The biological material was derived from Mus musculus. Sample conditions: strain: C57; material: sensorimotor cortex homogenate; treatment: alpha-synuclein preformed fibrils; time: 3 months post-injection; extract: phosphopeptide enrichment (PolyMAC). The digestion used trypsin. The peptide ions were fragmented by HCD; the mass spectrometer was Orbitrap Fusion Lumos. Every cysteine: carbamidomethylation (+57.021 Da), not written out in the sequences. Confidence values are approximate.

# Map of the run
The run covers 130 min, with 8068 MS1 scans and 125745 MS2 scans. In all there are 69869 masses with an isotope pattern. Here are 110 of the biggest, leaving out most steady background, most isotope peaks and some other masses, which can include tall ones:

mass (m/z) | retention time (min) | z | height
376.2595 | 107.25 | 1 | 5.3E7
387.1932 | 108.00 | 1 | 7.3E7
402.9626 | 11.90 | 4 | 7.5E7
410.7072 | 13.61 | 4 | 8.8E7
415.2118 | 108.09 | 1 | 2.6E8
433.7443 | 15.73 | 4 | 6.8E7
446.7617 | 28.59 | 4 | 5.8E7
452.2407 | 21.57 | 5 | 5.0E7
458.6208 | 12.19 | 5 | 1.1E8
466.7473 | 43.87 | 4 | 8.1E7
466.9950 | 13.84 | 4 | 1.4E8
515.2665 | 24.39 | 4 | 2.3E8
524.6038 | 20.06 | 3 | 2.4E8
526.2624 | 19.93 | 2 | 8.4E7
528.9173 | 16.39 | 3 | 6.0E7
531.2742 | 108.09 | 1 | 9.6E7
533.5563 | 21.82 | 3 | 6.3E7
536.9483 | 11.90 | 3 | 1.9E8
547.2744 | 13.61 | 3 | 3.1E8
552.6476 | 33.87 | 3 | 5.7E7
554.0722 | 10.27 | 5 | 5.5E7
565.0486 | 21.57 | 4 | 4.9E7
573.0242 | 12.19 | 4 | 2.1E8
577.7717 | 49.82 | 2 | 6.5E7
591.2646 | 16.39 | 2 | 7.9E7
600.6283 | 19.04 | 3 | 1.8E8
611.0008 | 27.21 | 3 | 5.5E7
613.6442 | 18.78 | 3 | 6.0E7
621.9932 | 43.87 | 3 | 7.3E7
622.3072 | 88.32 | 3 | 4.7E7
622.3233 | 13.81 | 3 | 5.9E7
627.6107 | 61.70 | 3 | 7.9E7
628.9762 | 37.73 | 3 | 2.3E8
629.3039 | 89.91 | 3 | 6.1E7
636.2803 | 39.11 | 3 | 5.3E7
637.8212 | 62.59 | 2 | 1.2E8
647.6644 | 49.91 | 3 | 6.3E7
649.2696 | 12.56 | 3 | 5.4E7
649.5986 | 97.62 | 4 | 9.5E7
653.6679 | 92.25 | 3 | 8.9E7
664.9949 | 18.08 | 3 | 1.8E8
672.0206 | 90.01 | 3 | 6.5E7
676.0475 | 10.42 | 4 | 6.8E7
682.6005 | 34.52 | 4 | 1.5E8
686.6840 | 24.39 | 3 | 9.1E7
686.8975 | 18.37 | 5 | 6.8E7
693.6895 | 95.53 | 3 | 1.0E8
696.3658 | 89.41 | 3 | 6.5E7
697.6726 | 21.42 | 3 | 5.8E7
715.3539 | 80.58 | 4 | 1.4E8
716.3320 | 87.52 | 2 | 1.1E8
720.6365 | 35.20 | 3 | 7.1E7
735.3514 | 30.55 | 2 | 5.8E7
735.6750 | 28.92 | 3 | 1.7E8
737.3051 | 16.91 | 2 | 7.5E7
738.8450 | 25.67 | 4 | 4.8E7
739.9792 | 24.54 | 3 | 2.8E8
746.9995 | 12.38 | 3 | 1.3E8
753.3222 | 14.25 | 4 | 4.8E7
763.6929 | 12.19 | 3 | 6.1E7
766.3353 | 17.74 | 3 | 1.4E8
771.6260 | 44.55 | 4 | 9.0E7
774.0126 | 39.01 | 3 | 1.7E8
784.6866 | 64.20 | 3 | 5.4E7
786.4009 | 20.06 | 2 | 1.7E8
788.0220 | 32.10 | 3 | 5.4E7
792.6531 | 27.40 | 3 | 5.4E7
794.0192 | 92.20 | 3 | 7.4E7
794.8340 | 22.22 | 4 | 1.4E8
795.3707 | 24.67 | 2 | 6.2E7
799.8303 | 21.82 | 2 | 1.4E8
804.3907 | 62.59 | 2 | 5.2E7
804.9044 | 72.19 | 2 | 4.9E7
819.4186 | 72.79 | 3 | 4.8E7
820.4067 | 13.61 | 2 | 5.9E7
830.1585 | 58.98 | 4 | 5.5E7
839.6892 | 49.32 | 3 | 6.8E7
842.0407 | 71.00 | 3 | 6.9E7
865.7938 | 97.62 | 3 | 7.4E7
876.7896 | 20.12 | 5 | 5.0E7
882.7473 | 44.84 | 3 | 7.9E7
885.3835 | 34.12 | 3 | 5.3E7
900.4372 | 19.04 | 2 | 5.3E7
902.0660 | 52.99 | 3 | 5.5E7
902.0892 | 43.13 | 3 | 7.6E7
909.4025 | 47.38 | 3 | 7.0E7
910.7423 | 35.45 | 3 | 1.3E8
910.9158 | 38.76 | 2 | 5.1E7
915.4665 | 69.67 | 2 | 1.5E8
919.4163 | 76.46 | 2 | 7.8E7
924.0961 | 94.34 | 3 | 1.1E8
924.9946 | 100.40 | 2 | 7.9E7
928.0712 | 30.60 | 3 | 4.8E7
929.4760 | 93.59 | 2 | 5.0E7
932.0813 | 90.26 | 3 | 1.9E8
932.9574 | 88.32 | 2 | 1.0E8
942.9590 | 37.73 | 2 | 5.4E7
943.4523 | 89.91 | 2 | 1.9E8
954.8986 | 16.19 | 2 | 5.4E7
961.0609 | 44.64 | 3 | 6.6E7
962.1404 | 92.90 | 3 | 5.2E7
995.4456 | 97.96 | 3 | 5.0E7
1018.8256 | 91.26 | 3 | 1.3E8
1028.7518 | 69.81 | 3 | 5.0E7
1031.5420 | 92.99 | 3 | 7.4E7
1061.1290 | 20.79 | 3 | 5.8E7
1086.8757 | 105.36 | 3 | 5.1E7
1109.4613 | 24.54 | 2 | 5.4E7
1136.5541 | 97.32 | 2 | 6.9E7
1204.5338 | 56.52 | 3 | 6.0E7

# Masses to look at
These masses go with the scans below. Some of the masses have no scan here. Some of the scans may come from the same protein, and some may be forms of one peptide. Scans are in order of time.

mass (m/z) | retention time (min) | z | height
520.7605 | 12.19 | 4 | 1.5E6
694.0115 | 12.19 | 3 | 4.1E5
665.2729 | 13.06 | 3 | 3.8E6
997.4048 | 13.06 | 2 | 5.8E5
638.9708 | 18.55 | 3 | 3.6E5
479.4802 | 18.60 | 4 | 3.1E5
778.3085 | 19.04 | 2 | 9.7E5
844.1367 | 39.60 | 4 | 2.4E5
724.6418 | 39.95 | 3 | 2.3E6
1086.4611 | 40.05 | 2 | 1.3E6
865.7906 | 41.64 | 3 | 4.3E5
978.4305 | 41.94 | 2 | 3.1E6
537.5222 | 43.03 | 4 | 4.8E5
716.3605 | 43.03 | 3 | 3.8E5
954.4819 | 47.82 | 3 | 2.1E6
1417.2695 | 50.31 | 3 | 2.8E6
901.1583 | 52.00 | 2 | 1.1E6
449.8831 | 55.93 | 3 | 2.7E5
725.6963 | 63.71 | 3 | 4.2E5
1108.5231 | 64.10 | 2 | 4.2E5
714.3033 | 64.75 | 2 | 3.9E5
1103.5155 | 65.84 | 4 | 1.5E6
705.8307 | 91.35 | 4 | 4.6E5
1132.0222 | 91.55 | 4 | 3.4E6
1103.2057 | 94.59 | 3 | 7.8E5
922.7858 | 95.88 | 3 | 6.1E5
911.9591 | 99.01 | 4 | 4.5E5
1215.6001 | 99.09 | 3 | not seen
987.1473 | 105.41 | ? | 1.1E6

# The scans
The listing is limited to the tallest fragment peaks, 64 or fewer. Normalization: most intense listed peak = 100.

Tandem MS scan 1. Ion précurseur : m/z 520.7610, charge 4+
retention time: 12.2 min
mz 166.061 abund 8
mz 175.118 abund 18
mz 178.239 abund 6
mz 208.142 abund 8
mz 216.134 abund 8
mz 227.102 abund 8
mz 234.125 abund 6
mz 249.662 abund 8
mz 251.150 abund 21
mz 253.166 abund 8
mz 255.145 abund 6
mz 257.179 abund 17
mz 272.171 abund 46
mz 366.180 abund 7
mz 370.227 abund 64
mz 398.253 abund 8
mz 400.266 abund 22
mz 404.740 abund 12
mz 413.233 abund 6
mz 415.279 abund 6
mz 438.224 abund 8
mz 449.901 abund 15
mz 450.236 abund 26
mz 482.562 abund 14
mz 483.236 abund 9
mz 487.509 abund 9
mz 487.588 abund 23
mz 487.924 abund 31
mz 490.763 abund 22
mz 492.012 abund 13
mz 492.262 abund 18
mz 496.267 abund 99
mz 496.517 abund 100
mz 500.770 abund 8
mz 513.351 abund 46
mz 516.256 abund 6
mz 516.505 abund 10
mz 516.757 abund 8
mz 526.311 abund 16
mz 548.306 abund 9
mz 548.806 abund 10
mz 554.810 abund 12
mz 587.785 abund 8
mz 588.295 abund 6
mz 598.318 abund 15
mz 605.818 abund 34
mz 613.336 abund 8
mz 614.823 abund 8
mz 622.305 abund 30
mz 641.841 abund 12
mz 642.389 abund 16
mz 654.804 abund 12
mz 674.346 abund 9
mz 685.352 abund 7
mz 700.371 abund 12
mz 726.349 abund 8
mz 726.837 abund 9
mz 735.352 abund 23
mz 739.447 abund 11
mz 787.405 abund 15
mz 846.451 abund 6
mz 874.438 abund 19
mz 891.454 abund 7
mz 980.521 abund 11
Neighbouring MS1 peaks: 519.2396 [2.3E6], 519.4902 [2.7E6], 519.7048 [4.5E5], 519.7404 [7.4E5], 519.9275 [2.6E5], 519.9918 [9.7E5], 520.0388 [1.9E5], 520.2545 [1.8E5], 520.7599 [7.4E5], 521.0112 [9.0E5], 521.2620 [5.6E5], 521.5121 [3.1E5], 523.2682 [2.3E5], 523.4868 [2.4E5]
Ranked matches:
1. LRQQSSSSKGDS(ph)PELKPR (99%)
Annotation: y1+ +R = 175.118, y2+ +P = 272.171, y3+ +K = 400.266, y4+ +L = 513.351, y4++ = 257.179, y5+ +E = 642.389, y6+ +P = 739.447, y6++ = 370.227, b3+ +LRQ = 398.253, b4+ +Q = 526.311, b5+ +S = 613.336, b6+ +S = 700.371, b7+ +S = 787.405, b8+ +S = 874.438, b11++ +KGD = 587.785, y2-NH3+ = 255.145, y7-H3PO4++ = 404.740, y9-H3PO4+ = 980.521, y9-H3PO4++ = 490.763, y10-H3PO4++ = 554.810, y11-H3PO4++ = 598.318, y12-H3PO4++ = 641.841, y13-H3PO4++ = 685.352, b2-NH3+ = 253.166, b12-H3PO4++ = 622.305, b14-H3PO4++ = 735.352, precursor-H3PO4++++ = 496.267, precursor-H2O++++ = 516.256, precursor-NH3++++ = 516.505, SK internal = 216.134, PE internal = 227.102, precursor-H3PO4++++ 13C = 496.517, precursor-NH3++++ 13C = 516.757

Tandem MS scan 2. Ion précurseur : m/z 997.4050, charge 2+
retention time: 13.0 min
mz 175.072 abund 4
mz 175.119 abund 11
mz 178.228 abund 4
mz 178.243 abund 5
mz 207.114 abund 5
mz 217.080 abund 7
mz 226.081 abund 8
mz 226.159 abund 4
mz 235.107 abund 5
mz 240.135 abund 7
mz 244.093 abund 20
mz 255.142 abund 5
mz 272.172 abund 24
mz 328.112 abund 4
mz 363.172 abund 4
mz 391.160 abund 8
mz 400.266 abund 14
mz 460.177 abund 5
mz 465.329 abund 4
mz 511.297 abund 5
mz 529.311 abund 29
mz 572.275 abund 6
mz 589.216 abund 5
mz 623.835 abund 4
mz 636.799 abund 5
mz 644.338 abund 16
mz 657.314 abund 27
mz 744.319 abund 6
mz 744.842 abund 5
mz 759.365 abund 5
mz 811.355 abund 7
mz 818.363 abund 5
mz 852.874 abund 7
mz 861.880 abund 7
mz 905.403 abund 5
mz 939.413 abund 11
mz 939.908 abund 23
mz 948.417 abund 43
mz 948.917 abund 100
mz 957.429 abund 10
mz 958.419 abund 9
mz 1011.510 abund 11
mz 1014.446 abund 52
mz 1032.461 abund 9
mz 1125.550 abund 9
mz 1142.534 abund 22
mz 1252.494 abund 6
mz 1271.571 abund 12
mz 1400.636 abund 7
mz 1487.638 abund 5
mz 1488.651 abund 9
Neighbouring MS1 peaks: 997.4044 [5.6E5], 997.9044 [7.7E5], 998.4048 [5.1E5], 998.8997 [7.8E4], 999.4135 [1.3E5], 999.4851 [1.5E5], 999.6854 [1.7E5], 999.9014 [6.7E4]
Ranked matches:
1. SSSFSEEKGES(ph)DDEKPR (98%)
Annotation: y1+ +R = 175.119, y2+ +P = 272.172, y3+ +K = 400.266, y4+ +E = 529.311, y5+ +D = 644.338, y6+ +D = 759.365, b2+ +SS = 175.072, b9+ = 939.413, y2-NH3+ = 255.142, y4-H2O+ = 511.297, y8-H3PO4+ = 957.429, y9-H3PO4+ = 1014.446, y10-H3PO4+ = 1142.534, y12-H3PO4+ = 1400.636, b3-H2O+ = 244.093, b4-H2O+ = 391.160, b12-H3PO4+ = 1252.494, precursor-H3PO4++ = 948.417, SF-CO internal = 207.114, SE internal = 217.080, SF internal = 235.107

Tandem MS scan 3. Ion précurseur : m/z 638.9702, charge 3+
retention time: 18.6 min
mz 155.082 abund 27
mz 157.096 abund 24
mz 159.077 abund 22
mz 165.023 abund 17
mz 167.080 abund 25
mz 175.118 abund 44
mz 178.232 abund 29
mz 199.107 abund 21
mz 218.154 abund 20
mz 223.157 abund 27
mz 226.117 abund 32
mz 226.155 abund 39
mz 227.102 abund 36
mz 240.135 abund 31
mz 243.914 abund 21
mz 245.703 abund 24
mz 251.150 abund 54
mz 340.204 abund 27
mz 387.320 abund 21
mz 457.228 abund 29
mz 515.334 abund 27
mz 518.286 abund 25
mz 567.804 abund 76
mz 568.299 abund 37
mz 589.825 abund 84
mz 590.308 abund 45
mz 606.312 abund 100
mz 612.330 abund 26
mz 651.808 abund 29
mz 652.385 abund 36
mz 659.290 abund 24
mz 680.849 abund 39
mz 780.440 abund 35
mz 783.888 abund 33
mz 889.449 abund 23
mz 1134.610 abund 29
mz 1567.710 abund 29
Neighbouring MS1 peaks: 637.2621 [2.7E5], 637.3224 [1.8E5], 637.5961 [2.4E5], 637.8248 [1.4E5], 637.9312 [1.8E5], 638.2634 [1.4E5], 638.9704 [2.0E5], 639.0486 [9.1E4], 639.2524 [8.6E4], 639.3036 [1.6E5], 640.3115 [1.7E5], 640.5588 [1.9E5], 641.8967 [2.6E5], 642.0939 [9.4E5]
Ranked matches:
1. HLS(ph)HPEPEQQHVIQR (99%)
Annotation: y1+ +R = 175.118, y4+ +VIQ = 515.334, y5+ +H = 652.385, y6+ +Q = 780.440, y9+ +PEQ = 1134.610, y9++ = 567.804, y11++ +PE = 680.849, b2+ +HL = 251.150, y13-H3PO4++ = 783.888, b4-H3PO4+ = 457.228, b11-H3PO4++ = 651.808, a2+ = 223.157, precursor-H3PO4+++ = 606.312, PE-CO internal = 199.107, PE internal = 227.102

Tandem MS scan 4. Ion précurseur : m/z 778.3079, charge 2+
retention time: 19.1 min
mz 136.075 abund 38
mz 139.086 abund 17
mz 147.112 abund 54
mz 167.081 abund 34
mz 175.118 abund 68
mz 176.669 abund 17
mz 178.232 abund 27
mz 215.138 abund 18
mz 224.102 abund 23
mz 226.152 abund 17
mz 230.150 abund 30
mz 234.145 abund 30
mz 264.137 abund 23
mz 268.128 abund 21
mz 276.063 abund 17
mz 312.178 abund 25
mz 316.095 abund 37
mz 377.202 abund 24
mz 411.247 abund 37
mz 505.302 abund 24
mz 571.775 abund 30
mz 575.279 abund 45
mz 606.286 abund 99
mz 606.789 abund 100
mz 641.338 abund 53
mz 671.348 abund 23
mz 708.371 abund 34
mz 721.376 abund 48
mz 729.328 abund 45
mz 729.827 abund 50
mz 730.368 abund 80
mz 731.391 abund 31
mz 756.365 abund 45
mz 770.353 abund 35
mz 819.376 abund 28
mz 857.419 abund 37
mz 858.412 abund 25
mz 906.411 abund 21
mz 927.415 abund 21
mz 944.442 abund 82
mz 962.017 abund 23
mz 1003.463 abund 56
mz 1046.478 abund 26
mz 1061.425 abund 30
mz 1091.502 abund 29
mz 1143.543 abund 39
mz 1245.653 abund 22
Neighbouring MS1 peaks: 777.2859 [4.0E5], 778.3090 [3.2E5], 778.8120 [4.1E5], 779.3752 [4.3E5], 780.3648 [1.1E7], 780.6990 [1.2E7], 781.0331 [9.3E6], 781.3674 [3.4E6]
Ranked matches:
1. DMS(ph)PTSTDTEVHR (99%)
Annotation: y1+ +R = 175.118, y2+ +H = 312.178, y3+ +V = 411.247, y5+ +TE = 641.338, y6+ +D = 756.365, y7+ +T = 857.419, y8+ +S = 944.442, y10++ +PT = 571.775, y8-NH3+ = 927.415, y11-H3PO4++ = 606.286, b3-H3PO4+ = 316.095, precursor-H3PO4++ = 729.328, y11-H3PO4++ 13C = 606.789, precursor-H3PO4++ 13C = 729.827

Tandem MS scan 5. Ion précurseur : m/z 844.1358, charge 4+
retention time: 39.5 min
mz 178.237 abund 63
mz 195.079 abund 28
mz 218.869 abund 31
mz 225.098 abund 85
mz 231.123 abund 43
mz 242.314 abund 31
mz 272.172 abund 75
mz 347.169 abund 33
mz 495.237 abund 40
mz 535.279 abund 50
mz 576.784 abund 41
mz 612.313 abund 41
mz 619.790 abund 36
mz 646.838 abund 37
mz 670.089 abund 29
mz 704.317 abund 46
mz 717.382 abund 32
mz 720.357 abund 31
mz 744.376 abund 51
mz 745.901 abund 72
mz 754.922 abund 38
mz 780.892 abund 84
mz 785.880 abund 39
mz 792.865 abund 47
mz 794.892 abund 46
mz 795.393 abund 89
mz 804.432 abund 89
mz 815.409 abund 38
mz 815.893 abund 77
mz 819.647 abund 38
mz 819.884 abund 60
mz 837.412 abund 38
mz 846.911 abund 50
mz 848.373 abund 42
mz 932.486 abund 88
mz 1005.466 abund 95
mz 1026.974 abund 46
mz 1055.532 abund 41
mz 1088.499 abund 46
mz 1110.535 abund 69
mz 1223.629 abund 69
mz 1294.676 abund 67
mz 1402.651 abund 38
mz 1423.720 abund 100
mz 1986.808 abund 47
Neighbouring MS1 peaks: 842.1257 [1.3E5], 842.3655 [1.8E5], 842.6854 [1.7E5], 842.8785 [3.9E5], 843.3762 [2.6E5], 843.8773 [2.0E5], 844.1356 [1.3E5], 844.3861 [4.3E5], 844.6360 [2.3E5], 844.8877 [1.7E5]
Ranked matches:
1. HSGIQDSQKEQDLRS(ph)PPS(ph)PGHQSVQAFPR (75%)
2. HSGIQDS(ph)QKEQDLRSPPS(ph)PGHQSVQAFPR (10%)
These differ only in where the modification sits.
Annotation (top candidate): y2+ +PR = 272.172, y7+ = 804.432, y8+ +Q = 932.486, y9++ +H = 535.279, y11+ +PG = 1223.629, y11++ = 612.313, y14++ +PPS(ph) = 792.865, b2+ +HS = 225.098, b10+ = 1110.535, b11++ +Q = 619.790, y12-H3PO4++ = 646.838, b18-H3PO4++ = 1026.974, precursor-H3PO4++++ = 819.647, QAF internal = 347.169

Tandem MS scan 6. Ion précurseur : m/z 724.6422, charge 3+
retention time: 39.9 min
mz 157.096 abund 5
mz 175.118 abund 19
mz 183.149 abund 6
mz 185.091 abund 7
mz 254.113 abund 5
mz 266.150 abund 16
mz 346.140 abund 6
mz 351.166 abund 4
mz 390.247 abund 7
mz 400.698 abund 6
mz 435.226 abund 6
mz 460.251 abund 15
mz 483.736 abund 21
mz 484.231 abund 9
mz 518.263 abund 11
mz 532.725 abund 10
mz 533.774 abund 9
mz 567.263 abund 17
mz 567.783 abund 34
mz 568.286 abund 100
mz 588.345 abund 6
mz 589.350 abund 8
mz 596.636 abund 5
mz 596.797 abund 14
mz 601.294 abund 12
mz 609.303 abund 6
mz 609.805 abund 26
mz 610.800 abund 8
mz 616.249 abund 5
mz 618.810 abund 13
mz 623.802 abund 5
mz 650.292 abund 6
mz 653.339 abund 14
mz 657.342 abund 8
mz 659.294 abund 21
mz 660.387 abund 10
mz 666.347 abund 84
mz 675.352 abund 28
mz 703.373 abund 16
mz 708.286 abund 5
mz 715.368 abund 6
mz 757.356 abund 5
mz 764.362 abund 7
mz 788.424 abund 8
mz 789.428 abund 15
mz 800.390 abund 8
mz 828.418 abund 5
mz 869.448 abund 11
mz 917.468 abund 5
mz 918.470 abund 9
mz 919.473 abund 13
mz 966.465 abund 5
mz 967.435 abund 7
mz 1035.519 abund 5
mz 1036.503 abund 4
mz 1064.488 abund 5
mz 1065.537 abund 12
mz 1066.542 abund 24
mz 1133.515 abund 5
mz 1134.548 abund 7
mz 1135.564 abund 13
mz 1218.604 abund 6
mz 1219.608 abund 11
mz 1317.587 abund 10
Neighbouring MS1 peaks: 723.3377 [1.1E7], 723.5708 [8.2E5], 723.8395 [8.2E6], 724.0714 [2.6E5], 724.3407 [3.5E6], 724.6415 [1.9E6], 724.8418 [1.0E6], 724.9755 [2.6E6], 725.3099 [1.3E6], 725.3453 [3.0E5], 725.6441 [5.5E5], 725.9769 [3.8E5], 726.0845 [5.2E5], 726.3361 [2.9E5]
Ranked matches:
1. MGPSSSPIPSPS(ph)PS(ph)PTDSKR (90%)
Annotation: y1+ +R = 175.118, y3+ +SK = 390.247, y6+ +PTD = 703.373, y8+ +PS(ph) = 967.435, y10++ +PS(ph) = 616.249, y12++ +PS = 708.286, b8+ = 757.356, y8-H3PO4+ = 869.448, y8-H3PO4++ = 435.226, y10-H3PO4+ = 1133.515, y10-H3PO4++ = 567.263, y12-H3PO4+ = 1317.587, y12-H3PO4++ = 659.294, y14-H3PO4++ = 764.362

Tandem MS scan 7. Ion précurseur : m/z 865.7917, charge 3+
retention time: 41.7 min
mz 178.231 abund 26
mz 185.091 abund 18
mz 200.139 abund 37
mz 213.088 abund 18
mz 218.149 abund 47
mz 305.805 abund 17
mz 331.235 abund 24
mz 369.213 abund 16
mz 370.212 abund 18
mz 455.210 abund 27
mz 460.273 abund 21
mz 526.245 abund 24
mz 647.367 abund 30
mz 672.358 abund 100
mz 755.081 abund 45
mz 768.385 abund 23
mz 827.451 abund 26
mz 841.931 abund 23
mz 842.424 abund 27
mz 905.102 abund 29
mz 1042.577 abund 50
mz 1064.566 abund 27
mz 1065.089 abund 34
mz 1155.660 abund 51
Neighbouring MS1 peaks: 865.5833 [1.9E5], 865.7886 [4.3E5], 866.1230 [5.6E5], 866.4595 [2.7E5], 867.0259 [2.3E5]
Ranked matches:
1. AKTS(ph)PVKSNAPAAHLEIKPDELAK (70%)
2. AKTSPVKS(ph)NAPAAHLEIKPDELAK (10%)
3. AKT(ph)SPVKSNAPAAHLEIKPDELAK (10%)
These differ only in where the modification sits.
Annotation (top candidate): y2+ +AK = 218.149, y3+ +L = 331.235, y4+ +E = 460.273, y6+ +PD = 672.358, y9+ +EIK = 1042.577, y10+ +L = 1155.660, b2+ +AK = 200.139, b16++ = 841.931, b4-H3PO4+ = 370.212, b15-H2O++ = 768.385, PD-CO internal = 185.091, PD internal = 213.088, PDEL internal = 455.210

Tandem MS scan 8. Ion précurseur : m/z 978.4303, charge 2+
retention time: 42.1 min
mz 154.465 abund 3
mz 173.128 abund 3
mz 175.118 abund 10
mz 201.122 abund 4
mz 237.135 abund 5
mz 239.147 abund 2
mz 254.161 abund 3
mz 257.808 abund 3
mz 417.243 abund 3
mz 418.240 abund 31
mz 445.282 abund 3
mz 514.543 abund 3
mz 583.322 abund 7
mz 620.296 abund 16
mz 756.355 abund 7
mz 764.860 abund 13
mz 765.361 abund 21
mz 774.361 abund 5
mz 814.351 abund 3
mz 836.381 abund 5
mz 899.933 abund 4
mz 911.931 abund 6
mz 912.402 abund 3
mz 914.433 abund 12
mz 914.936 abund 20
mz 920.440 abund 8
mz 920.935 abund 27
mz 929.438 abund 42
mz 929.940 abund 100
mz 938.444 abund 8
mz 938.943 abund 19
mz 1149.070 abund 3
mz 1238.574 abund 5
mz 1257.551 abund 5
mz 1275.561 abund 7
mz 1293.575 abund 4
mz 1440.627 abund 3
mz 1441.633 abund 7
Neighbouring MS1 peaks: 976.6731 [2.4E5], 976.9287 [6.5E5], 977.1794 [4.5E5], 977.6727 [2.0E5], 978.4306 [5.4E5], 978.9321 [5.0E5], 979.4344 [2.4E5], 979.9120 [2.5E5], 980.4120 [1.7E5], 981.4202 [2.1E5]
Ranked matches:
1. SLEPRPWSS(ph)TDSDGSVR (50%)
2. SLEPRPWS(ph)STDSDGSVR (35%)
These differ only in where the modification sits.
Annotation (top candidate): y1+ +R = 175.118, y4+ +GSV = 418.240, y6+ +SD = 620.296, y8+ +TD = 836.381, b2+ +SL = 201.122, b5+ +EPR = 583.322, y12-H3PO4+ = 1275.561, y14-H3PO4++ = 764.860, b11-H3PO4+ = 1238.574, b13-H3PO4+ = 1440.627, a2+ = 173.128, precursor-H3PO4++ = 929.438, y14-H3PO4++ 13C = 765.361

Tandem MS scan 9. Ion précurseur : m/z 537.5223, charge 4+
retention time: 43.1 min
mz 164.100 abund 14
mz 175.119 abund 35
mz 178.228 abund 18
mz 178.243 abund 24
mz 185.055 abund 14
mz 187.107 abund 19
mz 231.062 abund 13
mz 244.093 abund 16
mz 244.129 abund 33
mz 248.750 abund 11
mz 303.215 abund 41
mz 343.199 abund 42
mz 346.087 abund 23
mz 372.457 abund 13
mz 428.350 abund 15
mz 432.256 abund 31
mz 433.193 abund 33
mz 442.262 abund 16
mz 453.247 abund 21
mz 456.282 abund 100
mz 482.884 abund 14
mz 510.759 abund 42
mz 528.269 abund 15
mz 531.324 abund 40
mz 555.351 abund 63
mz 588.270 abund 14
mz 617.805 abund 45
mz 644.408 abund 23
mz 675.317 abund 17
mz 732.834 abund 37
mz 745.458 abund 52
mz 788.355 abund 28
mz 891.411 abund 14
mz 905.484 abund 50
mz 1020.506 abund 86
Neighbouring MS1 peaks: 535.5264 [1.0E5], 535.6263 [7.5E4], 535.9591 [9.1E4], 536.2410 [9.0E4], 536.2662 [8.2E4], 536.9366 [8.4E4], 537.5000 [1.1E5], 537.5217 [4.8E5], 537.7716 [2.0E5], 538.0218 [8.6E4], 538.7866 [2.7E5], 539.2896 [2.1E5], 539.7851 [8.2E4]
Ranked matches:
1. KDVIVQDDDVDCTLVEKR (99%)
Annotation: y1+ +R = 175.119, y2+ +K = 303.215, y3+ +E = 432.256, y4+ +V = 531.324, y5+ +L = 644.408, y6+ +T = 745.458, y7+ +C = 905.484, y7++ = 453.247, y8+ +D = 1020.506, y8++ = 510.759, y10++ +DV = 617.805, y11++ +D = 675.317, y12++ +D = 732.834, b2+ +KD = 244.129, b3+ +V = 343.199, b4+ +I = 456.282, b5+ +V = 555.351, y13-NH3++ = 788.355, DD internal = 231.062, QD internal = 244.093, DDD internal = 346.087

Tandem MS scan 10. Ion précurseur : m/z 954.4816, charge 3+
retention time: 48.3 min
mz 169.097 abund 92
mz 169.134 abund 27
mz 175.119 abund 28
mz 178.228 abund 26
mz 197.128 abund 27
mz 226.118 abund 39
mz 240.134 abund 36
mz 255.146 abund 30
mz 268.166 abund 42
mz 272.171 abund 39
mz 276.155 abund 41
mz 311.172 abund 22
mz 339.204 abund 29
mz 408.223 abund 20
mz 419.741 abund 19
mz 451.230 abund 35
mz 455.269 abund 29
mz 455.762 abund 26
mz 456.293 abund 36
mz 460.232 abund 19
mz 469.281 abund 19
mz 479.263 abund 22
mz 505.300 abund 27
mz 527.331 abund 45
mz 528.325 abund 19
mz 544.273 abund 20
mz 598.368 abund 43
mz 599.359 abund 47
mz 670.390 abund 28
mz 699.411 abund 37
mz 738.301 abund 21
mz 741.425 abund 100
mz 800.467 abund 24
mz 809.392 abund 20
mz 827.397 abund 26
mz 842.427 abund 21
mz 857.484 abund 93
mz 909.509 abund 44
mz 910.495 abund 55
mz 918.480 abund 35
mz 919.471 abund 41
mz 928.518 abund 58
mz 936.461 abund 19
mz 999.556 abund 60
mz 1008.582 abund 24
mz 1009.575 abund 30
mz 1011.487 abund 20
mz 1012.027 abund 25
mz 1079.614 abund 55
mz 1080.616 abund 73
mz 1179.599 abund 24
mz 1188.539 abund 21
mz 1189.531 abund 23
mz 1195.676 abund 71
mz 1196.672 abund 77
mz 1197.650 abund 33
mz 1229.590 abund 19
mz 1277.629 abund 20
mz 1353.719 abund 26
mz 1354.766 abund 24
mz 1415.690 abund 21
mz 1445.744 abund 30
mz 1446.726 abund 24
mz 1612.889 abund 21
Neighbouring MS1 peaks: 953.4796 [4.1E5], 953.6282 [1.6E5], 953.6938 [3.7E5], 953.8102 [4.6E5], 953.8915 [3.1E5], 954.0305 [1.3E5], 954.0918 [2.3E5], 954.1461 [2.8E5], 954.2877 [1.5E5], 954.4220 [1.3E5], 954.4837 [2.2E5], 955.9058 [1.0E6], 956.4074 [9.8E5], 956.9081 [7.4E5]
Ranked matches: no reliable match

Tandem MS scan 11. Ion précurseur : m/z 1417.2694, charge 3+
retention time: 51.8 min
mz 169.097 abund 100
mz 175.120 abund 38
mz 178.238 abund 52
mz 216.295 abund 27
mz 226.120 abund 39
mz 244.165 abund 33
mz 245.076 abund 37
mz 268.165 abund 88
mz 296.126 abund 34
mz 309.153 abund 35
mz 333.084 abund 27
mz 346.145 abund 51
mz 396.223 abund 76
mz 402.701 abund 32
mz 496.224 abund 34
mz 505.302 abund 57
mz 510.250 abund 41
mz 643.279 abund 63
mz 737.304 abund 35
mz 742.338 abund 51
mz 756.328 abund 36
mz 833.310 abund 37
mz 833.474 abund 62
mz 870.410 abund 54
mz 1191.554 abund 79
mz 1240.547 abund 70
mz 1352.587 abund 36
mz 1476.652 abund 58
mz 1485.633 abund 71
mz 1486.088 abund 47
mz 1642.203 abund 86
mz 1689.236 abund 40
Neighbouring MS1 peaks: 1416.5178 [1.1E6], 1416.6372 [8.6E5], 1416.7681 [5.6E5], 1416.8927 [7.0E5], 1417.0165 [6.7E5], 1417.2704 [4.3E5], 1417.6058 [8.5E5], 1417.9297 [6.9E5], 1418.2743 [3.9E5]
Ranked matches:
1. VMDEPAVQPSEPVS(ph)PSCDYDTETDEAKEDDAKESLSAK (40%)
2. VMDEPAVQPS(ph)EPVSPSCDYDTETDEAKEDDAKESLSAK (20%)
These differ only in where the modification sits.
Annotation (top candidate): y5+ = 505.302, y8+ +AKE = 833.474, y24++ = 1352.587, y26++ +VS(ph) = 1485.633, y29++ +SEP = 1642.203, b3+ +VMD = 346.145, b6+ +EPA = 643.279, b7+ +V = 742.338, b8+ +Q = 870.410, PAV internal = 268.165

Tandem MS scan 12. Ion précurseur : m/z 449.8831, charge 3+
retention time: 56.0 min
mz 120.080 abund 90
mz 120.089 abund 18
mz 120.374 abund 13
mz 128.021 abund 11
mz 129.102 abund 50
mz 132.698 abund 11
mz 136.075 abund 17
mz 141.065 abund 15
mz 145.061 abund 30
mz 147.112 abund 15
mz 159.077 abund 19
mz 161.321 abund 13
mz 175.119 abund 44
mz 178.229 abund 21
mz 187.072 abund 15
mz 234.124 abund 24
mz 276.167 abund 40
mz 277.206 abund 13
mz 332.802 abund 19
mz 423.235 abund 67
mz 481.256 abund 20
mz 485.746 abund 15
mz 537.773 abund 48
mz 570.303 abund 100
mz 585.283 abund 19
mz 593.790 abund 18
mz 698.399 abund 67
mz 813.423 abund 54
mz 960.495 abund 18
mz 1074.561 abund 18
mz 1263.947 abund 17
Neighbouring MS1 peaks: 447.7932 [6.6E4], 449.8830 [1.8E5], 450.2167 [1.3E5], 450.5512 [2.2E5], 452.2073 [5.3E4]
Ranked matches:
1. SGENFDKFFTR (99%)
Annotation: y1+ +R = 175.119, y2+ +T = 276.167, y3+ +F = 423.235, y4+ +F = 570.303, y5+ +K = 698.399, y6+ +D = 813.423, y7+ +F = 960.495, y8++ +N = 537.773, b2+ +SG = 145.061, GE-CO internal = 159.077, GE internal = 187.072, immonium F = 120.080

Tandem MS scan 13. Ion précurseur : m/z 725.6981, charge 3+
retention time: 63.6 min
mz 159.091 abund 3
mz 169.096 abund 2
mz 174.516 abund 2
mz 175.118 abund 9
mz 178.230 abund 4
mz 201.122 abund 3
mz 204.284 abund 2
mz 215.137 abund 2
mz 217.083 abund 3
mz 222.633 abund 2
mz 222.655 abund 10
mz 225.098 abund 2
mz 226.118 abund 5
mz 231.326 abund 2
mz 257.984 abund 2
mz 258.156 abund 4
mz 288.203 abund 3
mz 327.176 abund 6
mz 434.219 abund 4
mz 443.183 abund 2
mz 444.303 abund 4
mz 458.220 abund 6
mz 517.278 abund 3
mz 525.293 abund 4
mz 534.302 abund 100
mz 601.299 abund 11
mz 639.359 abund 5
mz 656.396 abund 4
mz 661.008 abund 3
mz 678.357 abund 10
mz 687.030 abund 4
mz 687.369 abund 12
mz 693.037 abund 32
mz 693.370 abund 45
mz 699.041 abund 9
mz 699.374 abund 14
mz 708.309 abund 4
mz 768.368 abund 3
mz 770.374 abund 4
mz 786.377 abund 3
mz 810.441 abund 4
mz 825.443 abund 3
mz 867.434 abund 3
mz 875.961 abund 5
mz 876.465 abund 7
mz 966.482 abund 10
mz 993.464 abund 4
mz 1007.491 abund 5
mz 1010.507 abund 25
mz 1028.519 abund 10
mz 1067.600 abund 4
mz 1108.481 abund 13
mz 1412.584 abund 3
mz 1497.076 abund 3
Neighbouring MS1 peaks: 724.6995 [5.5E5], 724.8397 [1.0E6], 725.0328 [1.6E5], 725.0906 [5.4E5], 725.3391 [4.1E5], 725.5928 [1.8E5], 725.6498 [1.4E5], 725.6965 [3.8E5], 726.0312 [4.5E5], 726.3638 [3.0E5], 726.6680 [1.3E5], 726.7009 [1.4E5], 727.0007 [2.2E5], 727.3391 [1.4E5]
Ranked matches:
1. RTS(ph)MPLLNDPQSVPDRLR (95%)
Annotation: y1+ +R = 175.118, y2+ +L = 288.203, y3+ +R = 444.303, y3++ = 222.655, y9+ = 1067.600, y9++ = 534.302, y14++ = 810.441, y15++ +M = 875.961, b2+ +RT = 258.156, b8+ = 993.464, b9+ +D = 1108.481, y5-NH3+ = 639.359, y7-NH3+ = 825.443, y9-H2O++ = 525.293, b3-H3PO4+ = 327.176, b4-H3PO4+ = 458.220, b9-H3PO4+ = 1010.507, precursor-H3PO4+++ = 693.037, PQ internal = 226.118, precursor-H3PO4+++ 13C = 693.370, y15++ 13C = 876.465

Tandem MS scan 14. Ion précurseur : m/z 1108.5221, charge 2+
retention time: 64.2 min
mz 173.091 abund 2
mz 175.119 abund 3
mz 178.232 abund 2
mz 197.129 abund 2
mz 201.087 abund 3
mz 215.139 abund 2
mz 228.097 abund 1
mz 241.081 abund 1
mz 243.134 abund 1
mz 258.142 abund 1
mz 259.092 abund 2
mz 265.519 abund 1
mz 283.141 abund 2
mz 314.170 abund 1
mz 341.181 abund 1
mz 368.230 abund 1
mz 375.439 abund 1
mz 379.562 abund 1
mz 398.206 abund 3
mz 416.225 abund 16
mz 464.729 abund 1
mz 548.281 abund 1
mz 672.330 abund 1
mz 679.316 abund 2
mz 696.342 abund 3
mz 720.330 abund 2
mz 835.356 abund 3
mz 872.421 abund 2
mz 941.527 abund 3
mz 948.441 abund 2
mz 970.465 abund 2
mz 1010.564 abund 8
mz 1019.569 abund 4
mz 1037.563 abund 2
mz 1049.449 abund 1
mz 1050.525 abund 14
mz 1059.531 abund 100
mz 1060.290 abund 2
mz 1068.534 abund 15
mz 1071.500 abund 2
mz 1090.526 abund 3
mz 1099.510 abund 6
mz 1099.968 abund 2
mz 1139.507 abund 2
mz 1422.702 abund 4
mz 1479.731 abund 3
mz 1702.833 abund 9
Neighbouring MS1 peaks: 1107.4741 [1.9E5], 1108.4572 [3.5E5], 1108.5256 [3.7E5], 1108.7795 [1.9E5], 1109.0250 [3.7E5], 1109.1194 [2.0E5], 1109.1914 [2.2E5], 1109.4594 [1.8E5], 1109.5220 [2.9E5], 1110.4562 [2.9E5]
Ranked matches:
1. (ac)-ANLGSEAEREPLLGPGS(ph)PGSR (90%)
Annotation: y1+ +R = 175.119, y4+ +PGS = 416.225, b2+ +(ac)-AN = 228.097, b3+ +L = 341.181, b4+ +G = 398.206, b9+ = 970.465, b10+ +E = 1099.510, b13+ +PLL = 1422.702, b14+ +G = 1479.731, y8-H3PO4+ = 696.342, y11-H3PO4+ = 1019.569, b17-H3PO4+ = 1702.833, a10+ = 1071.500, precursor-H3PO4++ = 1059.531, EA-CO internal = 173.091, EA internal = 201.087, LGS internal = 258.142

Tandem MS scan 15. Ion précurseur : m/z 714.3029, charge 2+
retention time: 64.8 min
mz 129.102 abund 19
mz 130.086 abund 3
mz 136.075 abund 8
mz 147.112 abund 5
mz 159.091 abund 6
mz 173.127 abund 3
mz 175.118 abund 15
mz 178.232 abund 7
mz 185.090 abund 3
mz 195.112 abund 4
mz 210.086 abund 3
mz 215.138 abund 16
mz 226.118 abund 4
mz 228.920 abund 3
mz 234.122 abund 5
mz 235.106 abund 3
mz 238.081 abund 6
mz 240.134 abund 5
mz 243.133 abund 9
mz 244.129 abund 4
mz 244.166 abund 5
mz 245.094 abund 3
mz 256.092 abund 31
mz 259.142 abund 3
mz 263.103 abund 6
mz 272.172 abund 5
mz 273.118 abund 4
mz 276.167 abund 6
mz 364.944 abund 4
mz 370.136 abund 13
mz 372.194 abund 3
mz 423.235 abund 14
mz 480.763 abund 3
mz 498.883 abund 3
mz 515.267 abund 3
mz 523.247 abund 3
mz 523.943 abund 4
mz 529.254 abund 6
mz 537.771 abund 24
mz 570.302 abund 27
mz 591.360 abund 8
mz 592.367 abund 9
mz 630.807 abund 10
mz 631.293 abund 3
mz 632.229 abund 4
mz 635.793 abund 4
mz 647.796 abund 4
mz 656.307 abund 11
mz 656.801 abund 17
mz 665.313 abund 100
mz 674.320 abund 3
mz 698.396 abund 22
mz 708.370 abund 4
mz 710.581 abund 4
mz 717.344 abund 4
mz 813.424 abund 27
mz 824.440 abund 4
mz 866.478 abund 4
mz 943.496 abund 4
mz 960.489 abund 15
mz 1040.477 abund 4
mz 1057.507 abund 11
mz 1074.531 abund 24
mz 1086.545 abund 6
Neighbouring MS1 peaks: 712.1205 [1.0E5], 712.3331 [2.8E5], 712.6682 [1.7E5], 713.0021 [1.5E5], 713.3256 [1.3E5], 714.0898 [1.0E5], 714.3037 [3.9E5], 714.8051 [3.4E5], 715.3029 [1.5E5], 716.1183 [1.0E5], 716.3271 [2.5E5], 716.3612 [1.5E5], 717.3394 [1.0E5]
Compared with scan 12, this peptide measures about 79.96 Da heavier. The peaks in common include scan 12's y1+, y2+, y3+, y4+, y5+, y6+, y7+ and y8++.
Ranked matches:
1. S(ph)GENFDKFFTR (99%)
Annotation: y1+ +R = 175.118, y2+ +T = 276.167, y3+ +F = 423.235, y4+ +F = 570.302, y5+ +K = 698.396, y6+ +D = 813.424, y7+ +F = 960.489, y8+ +N = 1074.531, y8++ = 537.771, y10++ +GE = 630.807, y2-NH3+ = 259.142, y8-NH3+ = 1057.507, y8-NH3++ = 529.254, b3-H3PO4+ = 256.092, b4-H3PO4+ = 370.136, b6-H3PO4+ = 632.229, precursor-H3PO4++ = 665.313, FD-CO internal = 235.106, DK internal = 244.129, FD internal = 263.103

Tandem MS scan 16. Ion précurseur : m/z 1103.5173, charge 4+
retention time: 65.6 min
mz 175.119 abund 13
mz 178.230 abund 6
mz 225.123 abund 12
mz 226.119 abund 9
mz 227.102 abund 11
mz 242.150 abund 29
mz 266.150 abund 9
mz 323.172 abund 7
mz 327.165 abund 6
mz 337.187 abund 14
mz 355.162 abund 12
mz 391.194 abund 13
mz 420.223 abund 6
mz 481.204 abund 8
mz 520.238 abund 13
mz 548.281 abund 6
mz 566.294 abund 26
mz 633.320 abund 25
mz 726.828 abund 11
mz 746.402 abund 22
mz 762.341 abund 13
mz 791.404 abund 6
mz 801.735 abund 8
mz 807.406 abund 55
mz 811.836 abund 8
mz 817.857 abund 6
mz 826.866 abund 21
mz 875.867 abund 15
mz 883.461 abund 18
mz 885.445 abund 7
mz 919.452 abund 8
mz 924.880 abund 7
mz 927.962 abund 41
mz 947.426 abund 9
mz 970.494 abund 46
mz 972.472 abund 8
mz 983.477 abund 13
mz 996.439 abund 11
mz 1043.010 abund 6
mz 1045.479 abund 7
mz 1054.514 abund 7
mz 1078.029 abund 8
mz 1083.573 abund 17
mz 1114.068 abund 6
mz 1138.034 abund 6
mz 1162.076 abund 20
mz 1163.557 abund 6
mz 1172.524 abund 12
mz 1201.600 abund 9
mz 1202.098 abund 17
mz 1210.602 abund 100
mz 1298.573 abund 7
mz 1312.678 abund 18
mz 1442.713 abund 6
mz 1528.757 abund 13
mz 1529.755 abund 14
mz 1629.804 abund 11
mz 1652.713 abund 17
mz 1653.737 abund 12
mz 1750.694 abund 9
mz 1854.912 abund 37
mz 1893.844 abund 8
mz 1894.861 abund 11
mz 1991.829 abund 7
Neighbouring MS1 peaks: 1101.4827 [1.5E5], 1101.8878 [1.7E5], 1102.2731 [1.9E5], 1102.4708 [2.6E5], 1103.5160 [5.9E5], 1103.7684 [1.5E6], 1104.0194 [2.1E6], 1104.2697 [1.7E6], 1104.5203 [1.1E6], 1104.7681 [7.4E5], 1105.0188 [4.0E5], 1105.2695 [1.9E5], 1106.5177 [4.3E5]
Ranked matches:
1. LQPEQGS(ph)PKKCEAEEAEPPAATQPQTSETQISHLLESER (90%)
Annotation: y1+ +R = 175.119, y3+ +SE = 391.194, y4+ +E = 520.238, y5+ +L = 633.320, y6+ +L = 746.402, y7+ +H = 883.461, y8+ +S = 970.494, y9+ +I = 1083.573, y11+ +TQ = 1312.678, y13+ +SE = 1528.757, y14+ +T = 1629.804, y16+ +PQ = 1854.912, y16++ = 927.962, y19++ +ATQ = 1078.029, y21++ +PA = 1162.076, y22++ +P = 1210.602, y22+++ = 807.406, b2+ +LQ = 242.150, b9+ = 1045.479, b17+ = 1991.829, y16-NH3++ = 919.452, y17-NH3++ = 983.477, y22-H2O++ = 1201.600, y22-NH3++ = 1202.098, b2-NH3+ = 225.123, b17-H3PO4+ = 1893.844, b17-H3PO4++ = 947.426, QP internal = 226.119, PE internal = 227.102, PPA internal = 266.150, TQP internal = 327.165, PPAA internal = 337.187, QPE internal = 355.162, PPAATQ internal = 566.294, y13+ 13C = 1529.755, b17-H3PO4+ 13C = 1894.861

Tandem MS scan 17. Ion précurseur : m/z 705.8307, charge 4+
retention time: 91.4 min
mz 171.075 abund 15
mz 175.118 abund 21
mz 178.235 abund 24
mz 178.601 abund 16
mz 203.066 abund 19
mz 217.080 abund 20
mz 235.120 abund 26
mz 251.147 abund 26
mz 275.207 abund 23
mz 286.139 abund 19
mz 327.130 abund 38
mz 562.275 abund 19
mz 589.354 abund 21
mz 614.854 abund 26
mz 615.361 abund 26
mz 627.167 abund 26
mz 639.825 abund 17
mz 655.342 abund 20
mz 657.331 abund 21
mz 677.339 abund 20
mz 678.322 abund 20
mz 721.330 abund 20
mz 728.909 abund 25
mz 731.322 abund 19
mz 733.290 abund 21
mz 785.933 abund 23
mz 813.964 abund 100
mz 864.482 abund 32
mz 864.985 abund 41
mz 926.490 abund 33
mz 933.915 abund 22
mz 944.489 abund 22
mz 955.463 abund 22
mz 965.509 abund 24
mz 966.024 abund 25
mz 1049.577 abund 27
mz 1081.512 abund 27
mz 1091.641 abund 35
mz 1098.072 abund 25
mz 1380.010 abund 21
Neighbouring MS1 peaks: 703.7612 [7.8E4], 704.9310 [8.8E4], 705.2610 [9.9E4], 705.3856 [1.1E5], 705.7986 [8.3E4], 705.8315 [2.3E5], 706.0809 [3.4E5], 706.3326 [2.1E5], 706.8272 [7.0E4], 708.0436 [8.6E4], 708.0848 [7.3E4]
Ranked matches:
1. DSS(ph)QEYTDSTGIDLHEFLVNTLKK (65%)
2. DSSQEY(ph)TDSTGIDLHEFLVNTLKK (10%)
3. DSSQEYT(ph)DSTGIDLHEFLVNTLKK (5%)
4. DS(ph)SQEYTDSTGIDLHEFLVNTLKK (5%)
These differ only in where the modification sits.
Annotation (top candidate): y2+ +KK = 275.207, y9+ = 1091.641, y10++ +H = 614.854, y12++ +DL = 728.909, y14++ +GI = 813.964, y15++ +T = 864.482, y17++ +DS = 965.509, b2+ +DS = 203.066, b5+ +S(ph)QE = 627.167, GID internal = 286.139, y10++ 13C = 615.361, y15++ 13C = 864.985

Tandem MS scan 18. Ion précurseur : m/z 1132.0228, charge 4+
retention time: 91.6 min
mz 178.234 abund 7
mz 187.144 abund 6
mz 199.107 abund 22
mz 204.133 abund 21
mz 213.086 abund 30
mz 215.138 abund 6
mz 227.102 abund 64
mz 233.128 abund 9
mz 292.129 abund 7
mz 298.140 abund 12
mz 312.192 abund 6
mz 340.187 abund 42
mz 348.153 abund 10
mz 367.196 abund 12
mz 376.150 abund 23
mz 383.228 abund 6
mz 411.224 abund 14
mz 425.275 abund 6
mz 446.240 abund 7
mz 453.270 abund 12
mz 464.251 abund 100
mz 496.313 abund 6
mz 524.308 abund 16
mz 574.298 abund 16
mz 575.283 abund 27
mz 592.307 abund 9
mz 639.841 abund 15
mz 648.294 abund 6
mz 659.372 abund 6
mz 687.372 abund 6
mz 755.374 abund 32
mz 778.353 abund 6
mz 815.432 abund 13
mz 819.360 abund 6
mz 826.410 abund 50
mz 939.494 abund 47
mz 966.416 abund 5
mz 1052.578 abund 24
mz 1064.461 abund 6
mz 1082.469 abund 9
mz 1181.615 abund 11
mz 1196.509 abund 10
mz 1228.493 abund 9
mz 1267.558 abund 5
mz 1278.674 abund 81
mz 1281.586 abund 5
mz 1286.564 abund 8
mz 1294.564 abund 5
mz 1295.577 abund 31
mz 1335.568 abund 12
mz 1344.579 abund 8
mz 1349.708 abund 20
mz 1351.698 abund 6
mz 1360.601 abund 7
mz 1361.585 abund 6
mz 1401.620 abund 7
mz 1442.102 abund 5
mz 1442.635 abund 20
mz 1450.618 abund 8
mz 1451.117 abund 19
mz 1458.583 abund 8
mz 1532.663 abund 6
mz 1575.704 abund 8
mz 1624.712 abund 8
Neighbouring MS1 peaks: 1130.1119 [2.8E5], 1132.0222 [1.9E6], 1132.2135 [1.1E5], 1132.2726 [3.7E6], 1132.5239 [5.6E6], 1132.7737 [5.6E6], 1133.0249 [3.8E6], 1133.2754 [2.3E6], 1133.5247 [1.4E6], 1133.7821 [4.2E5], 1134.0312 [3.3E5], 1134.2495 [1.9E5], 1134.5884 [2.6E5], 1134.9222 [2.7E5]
Ranked matches:
1. ITDFGMCKENVFPGSTTRTFCGT(ph)PDYIAPEIIAYQPYGK (35%)
2. ITDFGMCKENVFPGS(ph)TTRTFCGTPDYIAPEIIAYQPYGK (20%)
3. ITDFGMCKENVFPGSTTRT(ph)FCGTPDYIAPEIIAYQPYGK (10%)
4. ITDFGMCKENVFPGST(ph)TRTFCGTPDYIAPEIIAYQPYGK (10%)
These differ only in where the modification sits.
Annotation (top candidate): y2+ +GK = 204.133, y3+ +Y = 367.196, y4+ +P = 464.251, y5+ +Q = 592.307, y6+ +Y = 755.374, y7+ +A = 826.410, y8+ +I = 939.494, y9+ +I = 1052.578, y10+ +E = 1181.615, y11+ +P = 1278.674, y11++ = 639.841, y12+ +A = 1349.708, b2+ +IT = 215.138, b9+ = 1082.469, b10+ +N = 1196.509, b11+ +V = 1295.577, b11++ = 648.294, b12+ +F = 1442.635, b23++ = 1344.579, b25++ +PD = 1450.618, y4-H2O+ = 446.240, y5-NH3+ = 575.283, b9-H2O+ = 1064.461, b23-H2O++ = 1335.568, b25-H3PO4++ = 1401.620, b25-NH3++ = 1442.102, a2+ = 187.144, PE-CO internal = 199.107, PD internal = 213.086, PE internal = 227.102, YQ internal = 292.129, APE internal = 298.140, PEI internal = 340.187, PDY internal = 376.150, IAPE internal = 411.224, PEII internal = 453.270, PEIIA internal = 524.308, PEIIAY internal = 687.372, b25++ 13C = 1451.117

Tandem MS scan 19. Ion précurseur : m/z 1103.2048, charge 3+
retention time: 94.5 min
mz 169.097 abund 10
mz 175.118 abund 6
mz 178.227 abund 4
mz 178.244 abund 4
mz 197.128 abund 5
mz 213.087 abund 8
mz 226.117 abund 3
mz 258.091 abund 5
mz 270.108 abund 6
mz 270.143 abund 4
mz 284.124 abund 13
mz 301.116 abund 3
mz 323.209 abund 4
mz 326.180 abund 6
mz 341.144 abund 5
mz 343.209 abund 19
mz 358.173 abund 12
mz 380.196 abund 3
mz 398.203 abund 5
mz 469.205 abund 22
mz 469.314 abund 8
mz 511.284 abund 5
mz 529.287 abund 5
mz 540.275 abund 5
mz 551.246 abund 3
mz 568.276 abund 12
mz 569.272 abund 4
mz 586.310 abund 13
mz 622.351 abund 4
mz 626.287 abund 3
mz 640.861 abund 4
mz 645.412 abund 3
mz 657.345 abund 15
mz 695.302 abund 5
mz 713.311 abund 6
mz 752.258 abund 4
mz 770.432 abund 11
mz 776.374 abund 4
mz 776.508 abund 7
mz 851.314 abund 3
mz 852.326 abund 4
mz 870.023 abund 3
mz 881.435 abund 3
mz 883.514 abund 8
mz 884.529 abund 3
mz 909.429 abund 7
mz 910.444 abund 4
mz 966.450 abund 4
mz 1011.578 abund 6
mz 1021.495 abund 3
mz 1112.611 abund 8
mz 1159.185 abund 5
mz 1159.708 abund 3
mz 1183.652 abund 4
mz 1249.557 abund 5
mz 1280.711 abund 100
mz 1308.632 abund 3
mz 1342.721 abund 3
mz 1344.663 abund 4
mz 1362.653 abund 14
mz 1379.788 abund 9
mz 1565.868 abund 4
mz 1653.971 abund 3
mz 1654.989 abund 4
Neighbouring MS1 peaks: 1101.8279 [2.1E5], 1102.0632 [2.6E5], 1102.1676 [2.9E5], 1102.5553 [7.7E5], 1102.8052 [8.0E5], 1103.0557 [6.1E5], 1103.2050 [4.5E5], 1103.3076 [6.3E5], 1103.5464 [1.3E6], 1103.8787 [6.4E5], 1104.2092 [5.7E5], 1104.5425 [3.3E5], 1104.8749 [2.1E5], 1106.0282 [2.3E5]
Ranked matches:
1. TLDGEAGS(ph)PVGPDALPADGQVPATQLLAGWPAR (50%)
2. T(ph)LDGEAGSPVGPDALPADGQVPATQLLAGWPAR (45%)
These differ only in where the modification sits.
Annotation (top candidate): y1+ +R = 175.118, y3+ +PA = 343.209, y4+ +W = 529.287, y5+ +G = 586.310, y6+ +A = 657.345, y7+ +L = 770.432, y8+ +L = 883.514, y9+ +Q = 1011.578, y10+ +T = 1112.611, y11+ +A = 1183.652, y12+ +P = 1280.711, y12++ = 640.861, y13+ +V = 1379.788, y3-NH3+ = 326.180, b2-H2O+ = 197.128, b7-H2O+ = 626.287, b8-H3PO4+ = 713.311, b10-H3PO4+ = 909.429, b11-H3PO4+ = 966.450, b14-H3PO4+ = 1249.557, b15-H3PO4+ = 1362.653, PA internal = 169.097, PD internal = 213.087, GPD internal = 270.108, PAT internal = 270.143, PDA internal = 284.124, DGQ internal = 301.116, GPDA internal = 341.144, PATQ internal = 398.203, PADGQ internal = 469.205, PATQL internal = 511.284, PADGQV internal = 568.276

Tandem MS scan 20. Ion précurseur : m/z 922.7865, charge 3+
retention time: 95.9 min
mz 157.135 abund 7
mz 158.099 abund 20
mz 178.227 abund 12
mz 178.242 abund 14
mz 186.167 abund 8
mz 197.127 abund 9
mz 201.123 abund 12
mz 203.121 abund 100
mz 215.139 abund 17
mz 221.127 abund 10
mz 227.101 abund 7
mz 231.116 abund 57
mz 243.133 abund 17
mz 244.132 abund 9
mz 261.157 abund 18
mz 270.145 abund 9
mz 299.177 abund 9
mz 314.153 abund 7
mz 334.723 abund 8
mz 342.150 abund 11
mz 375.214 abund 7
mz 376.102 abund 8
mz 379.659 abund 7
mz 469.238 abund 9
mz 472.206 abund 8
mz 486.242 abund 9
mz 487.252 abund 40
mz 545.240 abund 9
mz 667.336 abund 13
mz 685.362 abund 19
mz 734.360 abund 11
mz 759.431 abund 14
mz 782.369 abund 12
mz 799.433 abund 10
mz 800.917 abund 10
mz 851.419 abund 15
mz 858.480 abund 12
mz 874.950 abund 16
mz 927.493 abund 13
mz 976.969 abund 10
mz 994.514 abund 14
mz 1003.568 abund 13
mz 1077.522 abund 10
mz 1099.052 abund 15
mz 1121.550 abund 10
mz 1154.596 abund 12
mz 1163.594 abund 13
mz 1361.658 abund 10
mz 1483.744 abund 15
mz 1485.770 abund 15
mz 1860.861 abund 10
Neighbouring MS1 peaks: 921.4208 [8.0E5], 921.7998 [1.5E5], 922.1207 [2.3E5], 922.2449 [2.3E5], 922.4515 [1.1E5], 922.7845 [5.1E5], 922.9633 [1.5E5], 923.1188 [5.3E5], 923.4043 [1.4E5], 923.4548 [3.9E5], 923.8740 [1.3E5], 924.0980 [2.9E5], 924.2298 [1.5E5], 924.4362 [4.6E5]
Ranked matches:
1. MVIENDLSGLIDFTRLPS(ph)PTPENK (80%)
2. MVIENDLSGLIDFTRLPSPT(ph)PENK (5%)
These differ only in where the modification sits.
Annotation (top candidate): y2+ +NK = 261.157, y4+ +PE = 487.252, y4++ = 244.132, y6+ +PT = 685.362, b2+ +MV = 231.116, y4-H2O+ = 469.238, y6-H2O+ = 667.336, y8-H3PO4+ = 851.419, y13-H3PO4+ = 1483.744, y13-H2O++ = 782.369, y17-H3PO4++ = 927.493, a2+ = 203.121, LS internal = 201.123, IE-CO internal = 215.139, PE internal = 227.101, IE internal = 243.133, IEND internal = 472.206

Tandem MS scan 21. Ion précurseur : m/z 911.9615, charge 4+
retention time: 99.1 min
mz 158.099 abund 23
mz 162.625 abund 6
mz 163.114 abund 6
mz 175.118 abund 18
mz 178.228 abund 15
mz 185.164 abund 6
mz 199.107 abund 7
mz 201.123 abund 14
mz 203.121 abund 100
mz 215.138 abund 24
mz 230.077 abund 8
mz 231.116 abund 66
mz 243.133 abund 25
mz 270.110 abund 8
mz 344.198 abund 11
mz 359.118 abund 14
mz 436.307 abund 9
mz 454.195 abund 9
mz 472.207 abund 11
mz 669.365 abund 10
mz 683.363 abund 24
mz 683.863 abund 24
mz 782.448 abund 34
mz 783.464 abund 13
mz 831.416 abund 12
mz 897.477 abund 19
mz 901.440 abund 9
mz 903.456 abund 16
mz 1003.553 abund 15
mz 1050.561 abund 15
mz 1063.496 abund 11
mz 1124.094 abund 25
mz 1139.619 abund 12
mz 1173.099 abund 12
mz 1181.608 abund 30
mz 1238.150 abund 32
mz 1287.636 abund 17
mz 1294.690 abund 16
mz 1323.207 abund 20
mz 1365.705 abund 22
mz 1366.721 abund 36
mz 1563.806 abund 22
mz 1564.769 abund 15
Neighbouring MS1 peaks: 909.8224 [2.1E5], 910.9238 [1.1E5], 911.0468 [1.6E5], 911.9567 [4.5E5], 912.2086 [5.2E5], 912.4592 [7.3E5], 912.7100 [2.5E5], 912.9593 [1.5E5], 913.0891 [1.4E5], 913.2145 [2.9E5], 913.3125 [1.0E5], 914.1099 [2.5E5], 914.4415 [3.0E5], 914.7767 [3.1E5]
Ranked matches:
1. MVIENDLSGLIDFTRLPS(ph)PTPENKDLFFVTR (85%)
2. MVIENDLSGLIDFT(ph)RLPSPTPENKDLFFVTR (5%)
These differ only in where the modification sits.
Annotation (top candidate): y1+ +R = 175.118, y5+ = 669.365, y6+ +L = 782.448, y7+ +D = 897.477, y9+ +NK = 1139.619, y11+ +PE = 1365.705, y11++ = 683.363, y13+ +PT = 1563.806, y19++ = 1173.099, b2+ +MV = 231.116, b3+ +I = 344.198, y18-H3PO4++ = 1050.561, y19-H3PO4++ = 1124.094, y20-H3PO4++ = 1181.608, y21-H3PO4++ = 1238.150, y22-H3PO4++ = 1294.690, y23-H3PO4++ = 1323.207, y24-H3PO4++ = 1366.721, a2+ = 203.121, PT internal = 199.107, LS internal = 201.123, IE-CO internal = 215.138, ND internal = 230.077, IE internal = 243.133, END internal = 359.118, y11++ 13C = 683.863

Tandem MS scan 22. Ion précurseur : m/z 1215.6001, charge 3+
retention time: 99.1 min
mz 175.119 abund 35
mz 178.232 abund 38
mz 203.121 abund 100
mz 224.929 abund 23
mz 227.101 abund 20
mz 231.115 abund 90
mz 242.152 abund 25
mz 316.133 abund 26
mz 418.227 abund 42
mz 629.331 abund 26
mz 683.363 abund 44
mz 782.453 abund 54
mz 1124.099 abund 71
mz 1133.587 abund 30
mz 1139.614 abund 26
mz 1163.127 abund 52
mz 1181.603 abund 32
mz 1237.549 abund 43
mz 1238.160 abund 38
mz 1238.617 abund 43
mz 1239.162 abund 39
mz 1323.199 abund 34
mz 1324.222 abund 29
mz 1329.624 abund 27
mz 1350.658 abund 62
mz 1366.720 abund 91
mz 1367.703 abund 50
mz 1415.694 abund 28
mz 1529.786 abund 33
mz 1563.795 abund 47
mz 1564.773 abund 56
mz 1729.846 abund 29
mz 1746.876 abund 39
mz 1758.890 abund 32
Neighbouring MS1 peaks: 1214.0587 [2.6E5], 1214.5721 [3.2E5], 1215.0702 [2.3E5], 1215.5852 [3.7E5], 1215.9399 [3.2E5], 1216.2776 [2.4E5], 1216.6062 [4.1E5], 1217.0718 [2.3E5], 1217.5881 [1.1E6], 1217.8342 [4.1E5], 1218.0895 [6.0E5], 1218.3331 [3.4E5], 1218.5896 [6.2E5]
Same neutral mass as scan 21, at another charge and at about the same time. The peaks in common include scan 21's b2+, y1+, y6+, y9+, y11++ and y13+.
Ranked matches:
1. MVIENDLSGLIDFTRLPS(ph)PTPENKDLFFVTR (75%)
2. MVIENDLSGLIDFTRLPSPT(ph)PENKDLFFVTR (5%)
3. MVIENDLSGLIDFT(ph)RLPSPTPENKDLFFVTR (5%)
These differ only in where the modification sits.
Annotation (top candidate): y1+ +R = 175.119, y6+ = 782.453, y9+ +NKD = 1139.614, y11++ +PE = 683.363, y13+ +PT = 1563.795, y24++ = 1415.694, y26++ +DL = 1529.786, b2+ +MV = 231.115, y19-H3PO4++ = 1124.099, y20-H3PO4++ = 1181.603, y21-H3PO4++ = 1238.160, y23-H3PO4++ = 1323.199, y24-H3PO4++ = 1366.720, a2+ = 203.121, PE internal = 227.101

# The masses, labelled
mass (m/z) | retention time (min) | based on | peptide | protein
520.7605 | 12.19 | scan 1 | LRQQSSSSKGDS(ph)PELKPR | Dab2ip
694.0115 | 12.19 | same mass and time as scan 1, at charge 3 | LRQQSSSSKGDS(ph)PELKPR | Dab2ip
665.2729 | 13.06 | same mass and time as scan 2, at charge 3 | SSSFSEEKGES(ph)DDEKPR | Acin1
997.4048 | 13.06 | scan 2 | SSSFSEEKGES(ph)DDEKPR | Acin1
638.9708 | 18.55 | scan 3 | HLS(ph)HPEPEQQHVIQR | Acin1
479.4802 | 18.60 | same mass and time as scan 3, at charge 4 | HLS(ph)HPEPEQQHVIQR | Acin1
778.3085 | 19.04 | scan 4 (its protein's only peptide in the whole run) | DMS(ph)PTSTDTEVHR | Ahnak2 (rests on one peptide)
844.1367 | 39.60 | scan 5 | HSGIQDSQKEQDLRS(ph)PPS(ph)PGHQSVQAFPR (site uncertain) | Aatk
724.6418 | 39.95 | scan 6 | MGPSSSPIPSPS(ph)PS(ph)PTDSKR | Prkcg
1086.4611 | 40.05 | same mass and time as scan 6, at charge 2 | MGPSSSPIPSPS(ph)PS(ph)PTDSKR | Prkcg
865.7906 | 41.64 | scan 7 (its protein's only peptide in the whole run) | AKTS(ph)PVKSNAPAAHLEIKPDELAK (site uncertain) | Spats2l (rests on one peptide)
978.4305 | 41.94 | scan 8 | SLEPRPWSS(ph)TDSDGSVR (site uncertain) | R3hdm2
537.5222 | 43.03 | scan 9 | KDVIVQDDDVDCTLVEKR | Prkcg
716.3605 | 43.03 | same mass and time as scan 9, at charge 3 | KDVIVQDDDVDCTLVEKR | Prkcg
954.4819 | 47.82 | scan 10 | no label | -
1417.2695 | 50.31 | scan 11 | VMDEPAVQPSEPVS(ph)PSCDYDTETDEAKEDDAKESLSAK (only a guess) | Dgkh, if the peptide is right
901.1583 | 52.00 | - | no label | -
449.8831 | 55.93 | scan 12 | SGENFDKFFTR | Prkcg
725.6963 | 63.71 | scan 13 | RTS(ph)MPLLNDPQSVPDRLR | Dgki
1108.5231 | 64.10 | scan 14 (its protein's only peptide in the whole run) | (ac)-ANLGSEAEREPLLGPGS(ph)PGSR | Mfsd8 (rests on one peptide)
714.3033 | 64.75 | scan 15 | S(ph)GENFDKFFTR | Prkcg
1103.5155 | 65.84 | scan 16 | LQPEQGS(ph)PKKCEAEEAEPPAATQPQTSETQISHLLESER | Acin1
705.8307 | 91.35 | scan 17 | DSS(ph)QEYTDSTGIDLHEFLVNTLKK (site uncertain) | R3hdm2
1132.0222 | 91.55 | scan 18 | ITDFGMCKENVFPGSTTRTFCGT(ph)PDYIAPEIIAYQPYGK (only a guess) | Prkcg, if the peptide is right
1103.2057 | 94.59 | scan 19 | TLDGEAGS(ph)PVGPDALPADGQVPATQLLAGWPAR (site uncertain) | Dab2ip
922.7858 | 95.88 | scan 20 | MVIENDLSGLIDFTRLPS(ph)PTPENK (site uncertain) | Dab2ip
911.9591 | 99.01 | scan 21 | MVIENDLSGLIDFTRLPS(ph)PTPENKDLFFVTR (site uncertain) | Dab2ip
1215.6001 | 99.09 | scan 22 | MVIENDLSGLIDFTRLPS(ph)PTPENKDLFFVTR (site uncertain) | Dab2ip
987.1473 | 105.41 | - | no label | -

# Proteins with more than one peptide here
- Scans 1, 19, 20, 21 and 22: 4 peptides of Disabled homolog 2-interacting protein (Dab2ip, Q3UHC7). These scans cover residues 685-715, 756-788 and 967-984 of its 1189 residues.
- Scans 2, 3 and 16: 3 peptides of Apoptotic chromatin condensation inducer in the nucleus (Acin1, Q9JIX8). These scans cover residues 206-222 and 708-761 of its 1338 residues.
- Scans 6, 9, 12 and 15: 3 peptides of Protein kinase C gamma type (Prkcg, P63318). These scans cover residues 317-336, 384-401 and 639-649 of its 697 residues. Scan 18 may belong here too.
- Scans 8 and 17: 2 peptides of R3H domain-containing protein 2 (R3hdm2, Q80TM6). These scans cover residues 141-164 and 354-370 of its 1044 residues.